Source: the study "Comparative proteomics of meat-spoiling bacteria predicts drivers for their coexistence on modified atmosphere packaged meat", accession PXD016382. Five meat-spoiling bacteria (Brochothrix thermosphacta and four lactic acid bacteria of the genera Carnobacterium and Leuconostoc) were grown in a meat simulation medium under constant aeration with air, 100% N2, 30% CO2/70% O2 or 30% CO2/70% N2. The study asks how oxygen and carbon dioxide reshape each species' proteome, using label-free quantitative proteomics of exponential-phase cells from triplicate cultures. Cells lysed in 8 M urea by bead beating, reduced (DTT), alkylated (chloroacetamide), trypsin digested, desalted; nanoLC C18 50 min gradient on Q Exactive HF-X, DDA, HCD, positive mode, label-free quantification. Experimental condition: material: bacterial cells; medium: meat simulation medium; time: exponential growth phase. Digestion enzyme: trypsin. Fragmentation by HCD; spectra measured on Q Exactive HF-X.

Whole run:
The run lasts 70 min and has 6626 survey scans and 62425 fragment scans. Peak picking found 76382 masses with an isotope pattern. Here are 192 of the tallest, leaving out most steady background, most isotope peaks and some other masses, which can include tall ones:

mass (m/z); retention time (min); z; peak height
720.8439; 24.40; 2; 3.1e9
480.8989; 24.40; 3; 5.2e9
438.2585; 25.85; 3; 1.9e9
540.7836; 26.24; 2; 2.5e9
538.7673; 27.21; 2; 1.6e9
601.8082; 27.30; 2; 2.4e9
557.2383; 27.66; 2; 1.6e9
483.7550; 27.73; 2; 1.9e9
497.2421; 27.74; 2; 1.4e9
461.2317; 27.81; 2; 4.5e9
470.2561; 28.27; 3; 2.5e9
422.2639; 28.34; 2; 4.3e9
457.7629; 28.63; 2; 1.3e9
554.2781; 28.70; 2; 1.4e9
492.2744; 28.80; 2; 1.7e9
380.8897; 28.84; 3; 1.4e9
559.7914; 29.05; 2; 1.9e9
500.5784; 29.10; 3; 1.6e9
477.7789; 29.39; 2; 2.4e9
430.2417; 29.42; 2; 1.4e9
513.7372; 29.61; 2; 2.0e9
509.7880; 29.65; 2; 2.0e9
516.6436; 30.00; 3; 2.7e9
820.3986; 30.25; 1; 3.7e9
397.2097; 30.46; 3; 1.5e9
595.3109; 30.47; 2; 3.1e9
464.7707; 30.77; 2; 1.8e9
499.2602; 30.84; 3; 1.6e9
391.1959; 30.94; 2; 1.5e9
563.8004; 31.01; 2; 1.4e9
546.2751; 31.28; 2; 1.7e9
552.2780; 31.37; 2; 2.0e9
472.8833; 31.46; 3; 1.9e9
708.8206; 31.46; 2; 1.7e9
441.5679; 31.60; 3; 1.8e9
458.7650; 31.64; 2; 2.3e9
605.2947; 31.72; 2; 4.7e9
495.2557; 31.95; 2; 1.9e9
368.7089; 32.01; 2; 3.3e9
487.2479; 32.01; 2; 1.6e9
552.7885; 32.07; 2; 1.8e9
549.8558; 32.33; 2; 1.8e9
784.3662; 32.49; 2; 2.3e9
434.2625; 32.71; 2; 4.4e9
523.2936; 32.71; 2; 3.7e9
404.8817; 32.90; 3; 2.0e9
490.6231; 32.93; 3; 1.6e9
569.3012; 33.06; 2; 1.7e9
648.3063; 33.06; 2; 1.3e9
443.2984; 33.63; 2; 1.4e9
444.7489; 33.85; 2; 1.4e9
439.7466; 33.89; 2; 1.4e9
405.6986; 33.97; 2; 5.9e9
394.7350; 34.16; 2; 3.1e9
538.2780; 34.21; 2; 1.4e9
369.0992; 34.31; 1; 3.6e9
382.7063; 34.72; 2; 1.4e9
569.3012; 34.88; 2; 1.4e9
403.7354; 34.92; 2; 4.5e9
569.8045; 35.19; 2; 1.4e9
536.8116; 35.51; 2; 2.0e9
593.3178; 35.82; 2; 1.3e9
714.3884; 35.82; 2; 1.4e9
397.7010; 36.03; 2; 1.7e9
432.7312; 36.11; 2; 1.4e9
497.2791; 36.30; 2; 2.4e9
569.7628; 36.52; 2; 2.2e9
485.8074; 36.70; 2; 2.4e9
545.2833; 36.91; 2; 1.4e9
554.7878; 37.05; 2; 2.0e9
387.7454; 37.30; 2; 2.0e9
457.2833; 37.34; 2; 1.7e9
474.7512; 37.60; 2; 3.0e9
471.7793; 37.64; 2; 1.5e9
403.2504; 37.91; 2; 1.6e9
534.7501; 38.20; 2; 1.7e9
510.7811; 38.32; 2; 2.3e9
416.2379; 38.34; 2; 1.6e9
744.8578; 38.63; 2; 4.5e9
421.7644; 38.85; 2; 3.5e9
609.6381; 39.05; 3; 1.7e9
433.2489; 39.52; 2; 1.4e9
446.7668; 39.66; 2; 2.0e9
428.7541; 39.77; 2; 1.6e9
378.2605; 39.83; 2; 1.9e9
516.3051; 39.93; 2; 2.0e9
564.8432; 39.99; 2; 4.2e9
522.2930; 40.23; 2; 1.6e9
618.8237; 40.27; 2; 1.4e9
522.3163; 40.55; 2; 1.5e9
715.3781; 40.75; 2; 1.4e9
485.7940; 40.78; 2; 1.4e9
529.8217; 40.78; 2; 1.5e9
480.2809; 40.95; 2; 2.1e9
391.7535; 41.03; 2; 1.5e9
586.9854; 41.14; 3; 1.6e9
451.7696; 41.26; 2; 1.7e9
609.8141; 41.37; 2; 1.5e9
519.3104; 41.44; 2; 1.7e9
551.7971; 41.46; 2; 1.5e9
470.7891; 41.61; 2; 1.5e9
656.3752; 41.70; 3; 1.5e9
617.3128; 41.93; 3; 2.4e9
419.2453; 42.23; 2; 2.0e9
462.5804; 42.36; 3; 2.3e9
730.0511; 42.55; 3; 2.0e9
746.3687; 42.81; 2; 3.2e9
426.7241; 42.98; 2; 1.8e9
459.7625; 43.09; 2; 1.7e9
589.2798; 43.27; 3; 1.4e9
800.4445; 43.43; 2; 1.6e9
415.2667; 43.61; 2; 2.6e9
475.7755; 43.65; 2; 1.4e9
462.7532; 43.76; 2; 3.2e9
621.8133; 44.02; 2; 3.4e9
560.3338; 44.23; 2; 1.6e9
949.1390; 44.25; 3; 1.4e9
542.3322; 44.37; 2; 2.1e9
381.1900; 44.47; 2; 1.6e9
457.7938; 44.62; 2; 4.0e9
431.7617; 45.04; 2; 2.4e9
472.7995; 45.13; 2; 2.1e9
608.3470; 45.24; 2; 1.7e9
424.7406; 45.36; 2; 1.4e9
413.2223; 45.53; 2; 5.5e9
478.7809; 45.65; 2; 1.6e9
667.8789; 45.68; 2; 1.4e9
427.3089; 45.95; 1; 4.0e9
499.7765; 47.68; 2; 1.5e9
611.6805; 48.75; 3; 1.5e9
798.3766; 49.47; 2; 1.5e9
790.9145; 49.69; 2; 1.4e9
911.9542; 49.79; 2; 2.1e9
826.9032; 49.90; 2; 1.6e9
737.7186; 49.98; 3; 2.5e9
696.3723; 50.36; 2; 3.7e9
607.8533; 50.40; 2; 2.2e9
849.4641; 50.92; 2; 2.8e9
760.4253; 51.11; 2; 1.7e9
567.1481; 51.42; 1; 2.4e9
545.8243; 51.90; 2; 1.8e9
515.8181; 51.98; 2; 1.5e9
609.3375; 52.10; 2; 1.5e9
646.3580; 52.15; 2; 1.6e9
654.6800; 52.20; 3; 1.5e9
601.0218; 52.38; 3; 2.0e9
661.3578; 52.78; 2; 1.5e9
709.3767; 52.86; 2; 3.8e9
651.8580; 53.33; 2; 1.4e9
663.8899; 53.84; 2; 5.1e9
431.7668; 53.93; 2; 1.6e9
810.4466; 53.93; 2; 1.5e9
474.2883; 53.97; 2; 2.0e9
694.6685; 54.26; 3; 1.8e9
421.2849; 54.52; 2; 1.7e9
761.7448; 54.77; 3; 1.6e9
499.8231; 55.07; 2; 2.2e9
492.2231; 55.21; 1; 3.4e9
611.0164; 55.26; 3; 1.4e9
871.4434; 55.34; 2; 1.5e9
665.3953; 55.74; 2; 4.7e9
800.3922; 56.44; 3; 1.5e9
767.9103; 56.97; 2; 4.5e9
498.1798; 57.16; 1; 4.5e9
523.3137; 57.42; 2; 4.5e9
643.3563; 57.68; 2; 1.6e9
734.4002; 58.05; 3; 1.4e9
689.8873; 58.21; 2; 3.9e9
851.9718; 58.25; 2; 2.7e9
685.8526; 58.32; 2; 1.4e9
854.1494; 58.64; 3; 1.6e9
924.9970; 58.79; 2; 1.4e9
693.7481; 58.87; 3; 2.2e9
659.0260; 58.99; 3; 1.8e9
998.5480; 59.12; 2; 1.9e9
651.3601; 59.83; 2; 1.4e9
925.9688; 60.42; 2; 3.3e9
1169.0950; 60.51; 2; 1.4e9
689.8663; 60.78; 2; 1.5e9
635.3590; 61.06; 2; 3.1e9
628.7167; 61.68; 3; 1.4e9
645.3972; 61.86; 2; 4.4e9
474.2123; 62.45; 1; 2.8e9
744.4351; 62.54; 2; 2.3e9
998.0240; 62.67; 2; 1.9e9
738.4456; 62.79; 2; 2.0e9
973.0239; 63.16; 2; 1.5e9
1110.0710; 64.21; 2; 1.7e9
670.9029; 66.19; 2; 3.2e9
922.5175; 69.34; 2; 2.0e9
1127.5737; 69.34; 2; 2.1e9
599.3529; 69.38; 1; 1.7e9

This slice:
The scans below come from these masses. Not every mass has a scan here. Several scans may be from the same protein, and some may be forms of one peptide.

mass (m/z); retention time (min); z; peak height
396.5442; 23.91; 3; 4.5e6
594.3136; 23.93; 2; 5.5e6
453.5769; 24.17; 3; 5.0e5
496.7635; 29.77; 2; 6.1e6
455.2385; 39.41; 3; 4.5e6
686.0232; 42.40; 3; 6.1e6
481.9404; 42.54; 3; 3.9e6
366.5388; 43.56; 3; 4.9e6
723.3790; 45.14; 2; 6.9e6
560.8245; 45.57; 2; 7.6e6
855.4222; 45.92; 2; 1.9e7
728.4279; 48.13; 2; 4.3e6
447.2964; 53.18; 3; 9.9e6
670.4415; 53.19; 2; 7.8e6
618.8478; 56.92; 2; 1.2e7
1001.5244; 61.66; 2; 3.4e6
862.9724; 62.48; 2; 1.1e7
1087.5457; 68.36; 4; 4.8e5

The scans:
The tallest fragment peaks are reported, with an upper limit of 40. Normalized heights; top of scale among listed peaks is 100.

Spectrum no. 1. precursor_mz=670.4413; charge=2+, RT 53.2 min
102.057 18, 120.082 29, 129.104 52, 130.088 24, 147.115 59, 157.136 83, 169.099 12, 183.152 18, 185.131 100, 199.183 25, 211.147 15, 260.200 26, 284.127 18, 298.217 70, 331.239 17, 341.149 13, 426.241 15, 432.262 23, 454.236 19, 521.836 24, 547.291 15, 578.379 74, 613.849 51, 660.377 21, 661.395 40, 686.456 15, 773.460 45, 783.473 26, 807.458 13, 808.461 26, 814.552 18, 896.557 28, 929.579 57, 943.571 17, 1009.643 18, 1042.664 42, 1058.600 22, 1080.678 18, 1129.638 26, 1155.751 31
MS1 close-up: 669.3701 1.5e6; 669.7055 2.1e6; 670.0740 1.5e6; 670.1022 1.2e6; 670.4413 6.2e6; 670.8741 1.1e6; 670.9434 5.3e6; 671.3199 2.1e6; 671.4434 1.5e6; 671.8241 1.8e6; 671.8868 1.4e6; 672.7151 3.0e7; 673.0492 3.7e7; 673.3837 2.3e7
Assignment: AILIDKEILAIK (99%)
From: 16S rRNA (Guanine(966)-N(2))-methyltransferase RsmD (rsmD, A0AAW9K7Z3)
Peak identities: {"y1": 147.115, "y2": 260.200, "y3": 331.239, "y6": 686.456, "y7": 814.552, "y8": 929.579, "y9": 1042.664, "y9(2+)": 521.836, "y10": 1155.751, "y10(2+)": 578.379, "b2": 185.131, "b3": 298.217, "b7": 783.473, "b8": 896.557, "b9": 1009.643, "b10": 1080.678, "y1-H2O": 129.104, "y1-NH3": 130.088, "a2": 157.136, "imm E": 102.057}

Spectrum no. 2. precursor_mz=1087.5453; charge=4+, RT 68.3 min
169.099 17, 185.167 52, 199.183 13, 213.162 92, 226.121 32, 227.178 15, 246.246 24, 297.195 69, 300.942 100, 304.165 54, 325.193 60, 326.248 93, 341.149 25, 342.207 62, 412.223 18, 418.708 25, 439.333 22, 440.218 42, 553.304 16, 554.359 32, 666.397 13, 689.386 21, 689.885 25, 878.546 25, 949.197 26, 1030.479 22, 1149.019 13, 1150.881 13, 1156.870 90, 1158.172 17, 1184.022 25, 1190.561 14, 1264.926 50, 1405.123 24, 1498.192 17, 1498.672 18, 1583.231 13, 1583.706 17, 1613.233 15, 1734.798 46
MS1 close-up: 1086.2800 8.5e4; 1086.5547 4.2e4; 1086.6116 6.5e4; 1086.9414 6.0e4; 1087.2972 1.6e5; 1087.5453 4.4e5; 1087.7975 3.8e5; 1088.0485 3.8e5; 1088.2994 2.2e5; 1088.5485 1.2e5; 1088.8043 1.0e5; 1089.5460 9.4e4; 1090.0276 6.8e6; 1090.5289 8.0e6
Assignment: VILLDPAGVPFTQSVAEELAEEEHLIFIC[Carbamidomethyl]GHYEGYDER picked at isotope +1 (60%)
From: tRNA (guanine-N(1)-)-methyltransferase (trmD, A0AAW9K3R2), if the peptide is right
Peak identities: {"y2": 304.165, "y19(2+)": 1184.022, "y23(2+)": 1405.123, "y25(2+)": 1498.192, "y29(2+)": 1734.798, "y29(3+)": 1156.870, "y33(3+)": 1264.926, "b2": 213.162, "b3": 326.248, "b4": 439.333, "b5": 554.359, "b9": 878.546, "a2": 185.167, "internal PA": 169.099, "internal IL-CO": 199.183, "internal PAG": 226.121, "internal IL": 227.178, "internal PAGV": 325.193, "internal DPAG": 341.149, "internal LLD": 342.207}

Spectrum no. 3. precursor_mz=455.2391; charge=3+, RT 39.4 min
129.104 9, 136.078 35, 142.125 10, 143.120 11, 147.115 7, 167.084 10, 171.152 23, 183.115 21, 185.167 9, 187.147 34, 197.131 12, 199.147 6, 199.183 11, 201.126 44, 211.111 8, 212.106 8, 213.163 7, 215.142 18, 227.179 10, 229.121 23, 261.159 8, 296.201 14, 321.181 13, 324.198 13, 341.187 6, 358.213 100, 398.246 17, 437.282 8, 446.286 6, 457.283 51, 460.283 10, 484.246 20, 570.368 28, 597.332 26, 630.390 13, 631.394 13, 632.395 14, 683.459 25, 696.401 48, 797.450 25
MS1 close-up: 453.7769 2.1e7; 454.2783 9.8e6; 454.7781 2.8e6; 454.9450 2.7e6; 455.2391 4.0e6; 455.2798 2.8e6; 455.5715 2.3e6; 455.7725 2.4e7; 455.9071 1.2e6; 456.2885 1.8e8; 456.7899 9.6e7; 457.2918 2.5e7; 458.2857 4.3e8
Assignment: unassigned

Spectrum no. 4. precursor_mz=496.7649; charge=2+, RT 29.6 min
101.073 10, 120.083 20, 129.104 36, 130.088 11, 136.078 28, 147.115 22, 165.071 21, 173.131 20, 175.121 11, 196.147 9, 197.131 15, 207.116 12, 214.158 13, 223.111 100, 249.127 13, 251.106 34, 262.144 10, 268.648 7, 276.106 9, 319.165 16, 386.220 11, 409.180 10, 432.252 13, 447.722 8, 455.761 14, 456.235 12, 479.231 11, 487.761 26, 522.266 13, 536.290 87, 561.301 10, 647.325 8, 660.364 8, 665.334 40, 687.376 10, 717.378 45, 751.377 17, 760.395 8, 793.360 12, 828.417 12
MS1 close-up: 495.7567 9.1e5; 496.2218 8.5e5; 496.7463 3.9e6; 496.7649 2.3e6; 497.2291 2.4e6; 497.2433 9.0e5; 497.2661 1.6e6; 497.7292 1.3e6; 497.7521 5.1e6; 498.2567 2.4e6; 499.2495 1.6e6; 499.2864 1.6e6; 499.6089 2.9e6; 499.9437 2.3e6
Assignment: QLTQIM[Oxidation]DK (99%)
From: 16S rRNA (Guanine(966)-N(2))-methyltransferase RsmD (rsmD, A0AAW9K7Z3)
Peak identities: {"y1": 147.115, "y2": 262.144, "y3": 409.180, "y4": 522.266, "y6": 751.377, "y1-H2O": 129.104, "y1-NH3": 130.088, "y6-CH4SO": 687.376, "a1": 101.073, "a2": 214.158, "precursor-H2O(2+)": 487.761}

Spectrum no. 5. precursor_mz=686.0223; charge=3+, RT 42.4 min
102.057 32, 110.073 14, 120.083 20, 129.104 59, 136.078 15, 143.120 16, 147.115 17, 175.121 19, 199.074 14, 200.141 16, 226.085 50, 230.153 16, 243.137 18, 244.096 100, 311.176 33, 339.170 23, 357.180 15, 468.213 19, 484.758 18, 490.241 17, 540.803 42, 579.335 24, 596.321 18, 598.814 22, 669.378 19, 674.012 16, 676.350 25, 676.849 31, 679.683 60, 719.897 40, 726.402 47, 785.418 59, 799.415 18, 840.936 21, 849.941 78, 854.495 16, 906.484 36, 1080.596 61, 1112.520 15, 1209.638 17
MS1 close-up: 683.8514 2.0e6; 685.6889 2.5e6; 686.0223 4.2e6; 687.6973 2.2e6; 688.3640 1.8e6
Assignment: ENIEMTKEPEKFQLYR picked at isotope +1 (99%)
From: 16S rRNA (Guanine(966)-N(2))-methyltransferase RsmD (rsmD, A0AAW9K7Z3)
Peak identities: {"y1": 175.121, "y4": 579.335, "y5": 726.402, "y6": 854.495, "y8": 1080.596, "y8(2+)": 540.803, "y9": 1209.638, "y10(2+)": 669.378, "y11(2+)": 719.897, "y12(2+)": 785.418, "y13(2+)": 849.941, "y14(2+)": 906.484, "b2": 244.096, "b3": 357.180, "y9-H2O(2+)": 596.321, "y13-H2O(2+)": 840.936, "b2-H2O": 226.085, "b3-H2O": 339.170, "b4-H2O": 468.213, "a1": 102.057, "precursor-H2O(3+)": 679.683, "internal TK": 230.153, "internal IE": 243.137, "internal EMTK": 490.241, "imm F": 120.083, "imm Y": 136.078}

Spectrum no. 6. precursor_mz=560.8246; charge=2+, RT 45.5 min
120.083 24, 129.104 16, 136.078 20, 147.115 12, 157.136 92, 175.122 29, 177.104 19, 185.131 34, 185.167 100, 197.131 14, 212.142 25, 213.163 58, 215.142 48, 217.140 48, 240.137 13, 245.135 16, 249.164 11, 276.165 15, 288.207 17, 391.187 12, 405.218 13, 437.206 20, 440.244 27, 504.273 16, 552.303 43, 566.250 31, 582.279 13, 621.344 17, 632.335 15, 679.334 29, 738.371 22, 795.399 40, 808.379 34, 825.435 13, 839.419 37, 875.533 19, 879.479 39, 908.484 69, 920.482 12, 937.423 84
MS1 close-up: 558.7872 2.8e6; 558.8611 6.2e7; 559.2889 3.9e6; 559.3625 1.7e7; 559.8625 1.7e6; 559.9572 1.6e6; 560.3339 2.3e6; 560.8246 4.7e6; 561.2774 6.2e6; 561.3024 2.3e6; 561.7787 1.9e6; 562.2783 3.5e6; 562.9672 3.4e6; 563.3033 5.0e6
Assignment: IVIYQLDEK (99%)
From: 16S rRNA (Guanine(966)-N(2))-methyltransferase RsmD (rsmD, A0AAW9K7Z3)
Peak identities: {"y1": 147.115, "y3": 391.187, "y4": 504.273, "y5": 632.335, "y6": 795.399, "y7": 908.484, "b2": 213.163, "y1-H2O": 129.104, "a2": 185.167, "internal IYQ": 405.218, "imm Y": 136.078}
Likely interfering peptide: AIEEIEMMR, 2+, precursor 561.28. Ions: y1 175.122, b2 185.131, y3 437.206, y4 566.250, y5 679.334, y6 808.379, y7 937.423

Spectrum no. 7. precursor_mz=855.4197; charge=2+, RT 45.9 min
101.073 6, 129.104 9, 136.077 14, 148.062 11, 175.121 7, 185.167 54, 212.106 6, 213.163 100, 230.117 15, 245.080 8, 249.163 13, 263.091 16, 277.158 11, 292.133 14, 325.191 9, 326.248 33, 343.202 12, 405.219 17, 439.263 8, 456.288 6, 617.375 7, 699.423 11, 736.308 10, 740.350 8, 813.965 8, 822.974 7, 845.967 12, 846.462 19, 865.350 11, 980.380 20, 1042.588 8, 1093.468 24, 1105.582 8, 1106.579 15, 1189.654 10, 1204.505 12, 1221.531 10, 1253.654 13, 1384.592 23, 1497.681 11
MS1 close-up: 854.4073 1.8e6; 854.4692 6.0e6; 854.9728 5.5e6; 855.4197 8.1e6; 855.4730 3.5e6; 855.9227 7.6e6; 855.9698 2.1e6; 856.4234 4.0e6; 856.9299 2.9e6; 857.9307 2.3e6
Compared with scan 6, this peptide measures about 589.19 Da heavier. The peaks in common include scan 6's b2. Moved by the same mass: that scan's y1 to 736.308 (y6 here), y3 to 980.380 (y8 here), y4 to 1093.468 (y9 here), y5 to 1221.531 (y10 here), y6 to 1384.592 (y11 here).
Assignment: IVIYQLDEKSEEDE (99%)
From: 16S rRNA (Guanine(966)-N(2))-methyltransferase RsmD (rsmD, A0AAW9K7Z3)
Peak identities: {"y1": 148.062, "y2": 263.091, "y6": 736.308, "y7": 865.350, "y8": 980.380, "y9": 1093.468, "y10": 1221.531, "y11": 1384.592, "y12": 1497.681, "b2": 213.163, "b3": 326.248, "b5": 617.375, "b10": 1189.654, "y2-H2O": 245.080, "y10-NH3": 1204.505, "a2": 185.167, "internal IY-CO": 249.163, "internal IY": 277.158, "internal YQ": 292.133, "internal IYQ": 405.219, "imm Q": 101.073, "imm Y": 136.077}
Likely interfering peptide: QTLLFSATM[Oxidation]PDAIKR, 2+, precursor 854.47. Ions: y1 175.121, b2 230.117, b3 343.202, b4 456.288, y6 699.423, y7 846.462, y10 1105.582

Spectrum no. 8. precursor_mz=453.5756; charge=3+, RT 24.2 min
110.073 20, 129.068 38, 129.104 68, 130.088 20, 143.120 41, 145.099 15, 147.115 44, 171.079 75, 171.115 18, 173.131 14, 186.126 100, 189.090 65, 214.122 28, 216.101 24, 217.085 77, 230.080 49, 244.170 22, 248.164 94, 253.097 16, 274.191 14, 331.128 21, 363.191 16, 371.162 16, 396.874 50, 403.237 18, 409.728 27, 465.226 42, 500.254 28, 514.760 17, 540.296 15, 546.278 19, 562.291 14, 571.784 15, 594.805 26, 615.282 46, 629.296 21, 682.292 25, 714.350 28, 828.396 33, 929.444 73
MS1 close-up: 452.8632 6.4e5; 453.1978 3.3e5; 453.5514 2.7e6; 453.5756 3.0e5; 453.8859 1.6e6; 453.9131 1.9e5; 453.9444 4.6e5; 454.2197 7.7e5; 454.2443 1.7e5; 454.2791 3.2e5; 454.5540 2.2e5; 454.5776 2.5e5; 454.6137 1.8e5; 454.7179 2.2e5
Assignment: AVPGTN[Deamidated]TRPTTDK (85%)
From: 16S rRNA (Guanine(966)-N(2))-methyltransferase RsmD (rsmD, A0AAW9K7Z3)
Peak identities: {"y1": 147.115, "y3": 363.191, "y7(2+)": 409.728, "y10(2+)": 546.278, "y11(2+)": 594.805, "y11(3+)": 396.874, "b2": 171.115, "y1-H2O": 129.104, "y1-NH3": 130.088, "a2": 143.120}

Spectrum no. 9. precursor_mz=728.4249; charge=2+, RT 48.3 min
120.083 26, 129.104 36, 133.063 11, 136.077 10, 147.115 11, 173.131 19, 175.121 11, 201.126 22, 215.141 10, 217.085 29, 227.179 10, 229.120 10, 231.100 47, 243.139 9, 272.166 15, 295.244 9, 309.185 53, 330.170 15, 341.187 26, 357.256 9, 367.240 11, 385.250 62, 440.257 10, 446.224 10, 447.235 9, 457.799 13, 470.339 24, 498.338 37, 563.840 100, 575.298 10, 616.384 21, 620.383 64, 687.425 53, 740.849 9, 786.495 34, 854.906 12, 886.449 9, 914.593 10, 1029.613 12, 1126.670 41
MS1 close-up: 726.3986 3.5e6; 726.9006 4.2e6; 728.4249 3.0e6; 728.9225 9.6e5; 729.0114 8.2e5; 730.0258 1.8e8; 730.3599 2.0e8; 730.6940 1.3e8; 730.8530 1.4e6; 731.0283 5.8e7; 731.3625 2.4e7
Assignment: TDLPDKVAGLVATR (99%)
From: 16S rRNA (Guanine(966)-N(2))-methyltransferase RsmD (rsmD, A0AAW9K7Z3)
Peak identities: {"y1": 175.121, "y6": 616.384, "y7": 687.425, "y8": 786.495, "y9": 914.593, "y9(2+)": 457.799, "y10": 1029.613, "y11": 1126.670, "y11(2+)": 563.840, "y12(2+)": 620.383, "b2": 217.085, "b3": 330.170, "internal DL-CO": 201.126, "internal DL": 229.120, "internal VAT": 272.166, "internal PDK": 341.187, "internal LVAT": 385.250, "internal PDKV": 440.257}

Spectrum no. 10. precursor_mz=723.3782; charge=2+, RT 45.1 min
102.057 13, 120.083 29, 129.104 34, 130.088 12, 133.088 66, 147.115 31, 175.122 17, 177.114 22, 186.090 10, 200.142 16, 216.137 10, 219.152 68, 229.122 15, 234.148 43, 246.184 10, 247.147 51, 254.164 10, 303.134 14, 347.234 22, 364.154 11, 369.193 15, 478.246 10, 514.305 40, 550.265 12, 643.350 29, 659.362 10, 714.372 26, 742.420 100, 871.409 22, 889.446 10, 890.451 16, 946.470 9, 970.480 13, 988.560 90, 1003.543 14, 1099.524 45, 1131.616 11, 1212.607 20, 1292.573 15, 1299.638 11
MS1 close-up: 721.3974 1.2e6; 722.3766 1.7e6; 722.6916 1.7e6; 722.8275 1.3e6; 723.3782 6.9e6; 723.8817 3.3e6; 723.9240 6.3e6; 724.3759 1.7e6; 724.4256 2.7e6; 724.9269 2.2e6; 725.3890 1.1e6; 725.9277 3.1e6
Assignment: RPDMLEEVELSK (99%)
From: tRNA (guanine-N(1)-)-methyltransferase (trmD, A0AAW9K3R2)
Peak identities: {"y1": 147.115, "y2": 234.148, "y3": 347.234, "b2": 254.164, "b3": 369.193, "b7": 871.409, "b8": 970.480, "b9": 1099.524, "b9(2+)": 550.265, "b10": 1212.607, "b11": 1299.638, "y1-H2O": 129.104, "y1-NH3": 130.088, "y2-H2O": 216.137, "precursor-H2O(2+)": 714.372, "imm E": 102.057}

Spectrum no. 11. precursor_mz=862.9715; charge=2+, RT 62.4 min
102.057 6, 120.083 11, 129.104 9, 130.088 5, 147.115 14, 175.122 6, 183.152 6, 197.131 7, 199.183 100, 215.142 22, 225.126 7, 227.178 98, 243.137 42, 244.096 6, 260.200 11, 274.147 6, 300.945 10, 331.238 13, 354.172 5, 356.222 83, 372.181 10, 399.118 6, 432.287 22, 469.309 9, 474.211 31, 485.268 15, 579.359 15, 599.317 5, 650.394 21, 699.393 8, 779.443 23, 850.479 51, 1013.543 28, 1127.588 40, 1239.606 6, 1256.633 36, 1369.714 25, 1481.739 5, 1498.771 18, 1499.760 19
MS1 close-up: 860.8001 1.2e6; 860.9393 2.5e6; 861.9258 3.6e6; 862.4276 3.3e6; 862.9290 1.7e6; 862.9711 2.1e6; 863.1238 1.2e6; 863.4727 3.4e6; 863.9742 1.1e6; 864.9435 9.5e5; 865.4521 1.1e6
Assignment: ILELENYAEAFTALK (99%)
From: Transporter substrate-binding domain-containing protein (RAK27_00100, A0AAW9JKJ9)
Peak identities: {"y1": 147.115, "y2": 260.200, "y3": 331.238, "y4": 432.287, "y5": 579.359, "y6": 650.394, "y7": 779.443, "y8": 850.479, "y9": 1013.543, "y10": 1127.588, "y11": 1256.633, "y12": 1369.714, "y13": 1498.771, "b2": 227.178, "b3": 356.222, "b4": 469.309, "y1-H2O": 129.104, "y1-NH3": 130.088, "y11-NH3": 1239.606, "y13-NH3": 1481.739, "a2": 199.183, "internal LE-CO": 215.142, "internal LE-H2O": 225.126, "internal LE": 243.137, "internal EN": 244.096, "internal ELE-H2O": 354.172, "internal ELE": 372.181, "internal LELE": 485.268, "imm E": 102.057, "imm F": 120.083}

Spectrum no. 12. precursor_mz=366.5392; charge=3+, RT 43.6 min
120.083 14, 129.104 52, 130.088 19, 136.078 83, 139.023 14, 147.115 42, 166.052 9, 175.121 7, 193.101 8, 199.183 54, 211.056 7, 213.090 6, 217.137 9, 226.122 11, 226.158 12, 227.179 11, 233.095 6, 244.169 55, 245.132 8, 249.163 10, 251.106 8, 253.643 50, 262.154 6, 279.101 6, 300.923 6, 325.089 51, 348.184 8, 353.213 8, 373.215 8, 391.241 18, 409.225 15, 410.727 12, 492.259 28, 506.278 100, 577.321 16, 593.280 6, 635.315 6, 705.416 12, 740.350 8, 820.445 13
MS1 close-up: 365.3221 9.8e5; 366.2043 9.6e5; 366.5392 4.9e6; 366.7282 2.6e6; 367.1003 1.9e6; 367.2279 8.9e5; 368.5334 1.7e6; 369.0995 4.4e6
Assignment: IYDKWFPK picked at isotope +1 (99%)
From: Transporter substrate-binding domain-containing protein (RAK27_00100, A0AAW9JKJ9)
Peak identities: {"y1": 147.115, "y2": 244.169, "y3": 391.241, "y4": 577.321, "y5": 705.416, "y5(2+)": 353.213, "y6": 820.445, "y6(2+)": 410.727, "y7(2+)": 492.259, "y1-H2O": 129.104, "y1-NH3": 130.088, "y2-H2O": 226.158, "a2": 249.163, "internal FP-CO": 217.137, "internal FP": 245.132, "internal YD-CO": 251.106, "internal YD": 279.101, "internal YDKW": 593.280, "imm F": 120.083, "imm Y": 136.078}

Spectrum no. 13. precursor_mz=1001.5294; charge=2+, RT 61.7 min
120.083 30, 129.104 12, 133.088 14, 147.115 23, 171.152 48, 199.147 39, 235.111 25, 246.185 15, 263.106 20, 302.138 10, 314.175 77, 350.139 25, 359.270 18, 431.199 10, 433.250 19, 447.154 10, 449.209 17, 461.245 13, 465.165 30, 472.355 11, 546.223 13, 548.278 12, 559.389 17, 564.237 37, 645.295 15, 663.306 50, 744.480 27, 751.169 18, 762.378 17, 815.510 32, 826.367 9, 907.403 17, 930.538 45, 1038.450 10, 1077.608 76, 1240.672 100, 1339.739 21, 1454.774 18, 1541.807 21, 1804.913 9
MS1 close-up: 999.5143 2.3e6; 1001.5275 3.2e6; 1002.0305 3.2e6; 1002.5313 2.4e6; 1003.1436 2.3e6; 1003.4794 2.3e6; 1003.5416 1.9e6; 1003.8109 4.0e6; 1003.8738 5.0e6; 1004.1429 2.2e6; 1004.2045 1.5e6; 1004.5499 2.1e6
Assignment: VVDFSDVYFDAGQSLLVK (99%)
From: Transporter substrate-binding domain-containing protein (RAK27_00100, A0AAW9JKJ9)
Peak identities: {"y1": 147.115, "y2": 246.185, "y3": 359.270, "y4": 472.355, "y5": 559.389, "y8": 815.510, "y9": 930.538, "y10": 1077.608, "y11": 1240.672, "y12": 1339.739, "y13": 1454.774, "y14": 1541.807, "b2": 199.147, "b3": 314.175, "b4": 461.245, "b5": 548.278, "b6": 663.306, "b7": 762.378, "y1-H2O": 129.104, "b6-H2O": 645.295, "a2": 171.152, "a4": 433.250, "internal FS": 235.111, "internal DF": 263.106, "internal SDV": 302.138, "internal DFS": 350.139, "internal VDFS": 449.209, "internal DFSD": 465.165, "imm F": 120.083}

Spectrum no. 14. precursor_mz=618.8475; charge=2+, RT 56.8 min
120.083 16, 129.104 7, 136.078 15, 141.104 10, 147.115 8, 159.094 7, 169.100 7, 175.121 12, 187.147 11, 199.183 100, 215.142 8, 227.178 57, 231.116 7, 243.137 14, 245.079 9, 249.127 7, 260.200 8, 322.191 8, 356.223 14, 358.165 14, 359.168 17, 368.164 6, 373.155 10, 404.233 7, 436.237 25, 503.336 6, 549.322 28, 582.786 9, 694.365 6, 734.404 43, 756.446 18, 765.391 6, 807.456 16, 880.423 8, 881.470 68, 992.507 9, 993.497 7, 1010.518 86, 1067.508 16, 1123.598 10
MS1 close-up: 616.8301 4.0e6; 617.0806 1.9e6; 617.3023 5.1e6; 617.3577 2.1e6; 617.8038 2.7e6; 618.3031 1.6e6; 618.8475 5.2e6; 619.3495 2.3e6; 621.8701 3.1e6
Assignment: LLEFNAINFR (99%)
From: tRNA (guanine-N(1)-)-methyltransferase (trmD, A0AAW9K3R2)
Peak identities: {"y1": 175.121, "y2": 322.191, "y3": 436.237, "y4": 549.322, "y6": 734.404, "y7": 881.470, "y8": 1010.518, "y9": 1123.598, "b2": 227.178, "b3": 356.223, "y8-H2O": 992.507, "y8-NH3": 993.497, "a2": 199.183, "internal LE-CO": 215.142, "internal LE": 243.137, "imm F": 120.083}

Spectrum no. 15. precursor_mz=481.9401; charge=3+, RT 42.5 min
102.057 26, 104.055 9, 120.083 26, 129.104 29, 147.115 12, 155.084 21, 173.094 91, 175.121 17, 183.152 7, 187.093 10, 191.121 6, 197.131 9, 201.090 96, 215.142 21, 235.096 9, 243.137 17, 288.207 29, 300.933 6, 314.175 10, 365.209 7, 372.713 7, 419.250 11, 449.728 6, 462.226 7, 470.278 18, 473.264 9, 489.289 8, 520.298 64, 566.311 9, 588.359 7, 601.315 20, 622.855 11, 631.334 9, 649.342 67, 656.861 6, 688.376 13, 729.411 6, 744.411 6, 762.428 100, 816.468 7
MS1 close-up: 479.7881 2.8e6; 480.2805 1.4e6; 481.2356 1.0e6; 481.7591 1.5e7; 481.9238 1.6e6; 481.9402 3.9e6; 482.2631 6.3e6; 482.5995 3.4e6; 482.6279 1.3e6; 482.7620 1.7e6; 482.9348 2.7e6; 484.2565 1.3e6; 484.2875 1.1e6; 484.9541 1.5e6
Assignment: IEKDQEIVWGVK (90%)
From: Transporter substrate-binding domain-containing protein (RAK27_00100, A0AAW9JKJ9)
Peak identities: {"y1": 147.115, "y4": 489.289, "y5": 588.359, "b2": 243.137, "y1-H2O": 129.104, "y11-H2O(2+)": 656.861, "a2": 215.142, "imm E": 102.057}
Likely interfering peptide: AELETMIR, 2+, precursor 481.76. Ions: y1 175.121, b2 201.090, y2 288.207, b3 314.175, y3 419.250, y4 520.298, y5 649.342, y6 762.428

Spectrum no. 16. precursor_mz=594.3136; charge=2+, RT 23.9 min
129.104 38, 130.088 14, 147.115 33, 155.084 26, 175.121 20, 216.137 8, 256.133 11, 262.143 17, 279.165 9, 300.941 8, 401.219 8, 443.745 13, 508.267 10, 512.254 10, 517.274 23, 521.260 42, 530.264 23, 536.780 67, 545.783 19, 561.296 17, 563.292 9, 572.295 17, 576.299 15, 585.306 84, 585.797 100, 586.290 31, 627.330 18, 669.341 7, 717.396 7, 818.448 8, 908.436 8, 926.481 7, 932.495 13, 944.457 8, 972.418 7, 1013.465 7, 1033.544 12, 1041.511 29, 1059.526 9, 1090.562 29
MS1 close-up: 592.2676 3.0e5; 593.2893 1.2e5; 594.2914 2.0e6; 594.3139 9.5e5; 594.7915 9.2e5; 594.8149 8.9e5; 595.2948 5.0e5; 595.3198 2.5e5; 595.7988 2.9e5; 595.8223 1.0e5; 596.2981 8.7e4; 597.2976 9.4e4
Assignment: PGTNTRPTTDK (99%)
From: 16S rRNA (Guanine(966)-N(2))-methyltransferase RsmD (rsmD, A0AAW9K7Z3)
Peak identities: {"y1": 147.115, "y2": 262.143, "y5": 561.296, "y6": 717.396, "y7": 818.448, "y8": 932.495, "y9": 1033.544, "y9(2+)": 517.274, "y10": 1090.562, "y10(2+)": 545.783, "b2": 155.084, "b3": 256.133, "b6": 627.330, "b9": 926.481, "b10": 1041.511, "b10(2+)": 521.260, "y1-H2O": 129.104, "y1-NH3": 130.088, "y9-H2O(2+)": 508.267, "y10-H2O(2+)": 536.780, "b10-H2O(2+)": 512.254, "precursor-H2O(2+)": 585.306, "precursor-NH3(2+)": 585.797}

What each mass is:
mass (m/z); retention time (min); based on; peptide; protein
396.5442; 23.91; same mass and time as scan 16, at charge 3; PGTNTRPTTDK; rsmD
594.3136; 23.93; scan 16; PGTNTRPTTDK; rsmD
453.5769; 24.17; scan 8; AVPGTN[Deamidated]TRPTTDK; rsmD
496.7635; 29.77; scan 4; QLTQIM[Oxidation]DK; rsmD
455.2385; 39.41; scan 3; unknown; -
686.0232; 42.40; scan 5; ENIEMTKEPEKFQLYR picked at isotope +1; rsmD
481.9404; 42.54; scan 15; IEKDQEIVWGVK; Transporter substrate-binding domain-containing protein (A0AAW9JKJ9)
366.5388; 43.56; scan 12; IYDKWFPK picked at isotope +1; Transporter substrate-binding domain-containing protein (A0AAW9JKJ9)
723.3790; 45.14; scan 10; RPDMLEEVELSK; trmD
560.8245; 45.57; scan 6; IVIYQLDEK; rsmD
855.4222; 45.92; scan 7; IVIYQLDEKSEEDE; rsmD
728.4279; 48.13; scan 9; TDLPDKVAGLVATR; rsmD
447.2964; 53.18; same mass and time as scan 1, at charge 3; AILIDKEILAIK; rsmD
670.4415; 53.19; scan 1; AILIDKEILAIK; rsmD
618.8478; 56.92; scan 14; LLEFNAINFR; trmD
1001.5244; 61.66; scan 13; VVDFSDVYFDAGQSLLVK; Transporter substrate-binding domain-containing protein (A0AAW9JKJ9)
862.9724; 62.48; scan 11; ILELENYAEAFTALK; Transporter substrate-binding domain-containing protein (A0AAW9JKJ9)
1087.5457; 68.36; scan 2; VILLDPAGVPFTQSVAEELAEEEHLIFIC[Carbamidomethyl]GHYEGYDER picked at isotope +1 (uncertain); trmD, if the peptide is right

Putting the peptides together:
- Scans 1, 4, 5, 6, 7, 8, 9 and 16: 8 peptides of 16S rRNA (Guanine(966)-N(2))-methyltransferase RsmD (rsmD, A0AAW9K7Z3). These scans cover residues 29-41, 81-92, 96-111, 145-152, 169-182 and 191-204 of its 204 residues.
- Scans 10 and 14: 2 peptides of tRNA (guanine-N(1)-)-methyltransferase (trmD, A0AAW9K3R2). These scans cover residues 30-39 and 220-231 of its 249 residues. Scan 2 may belong here too.
- Scans 11, 12, 13 and 15: 4 peptides of Transporter substrate-binding domain-containing protein (RAK27_00100, A0AAW9JKJ9). These scans cover residues 38-49, 122-139, 177-191 and 258-265 of its 265 residues.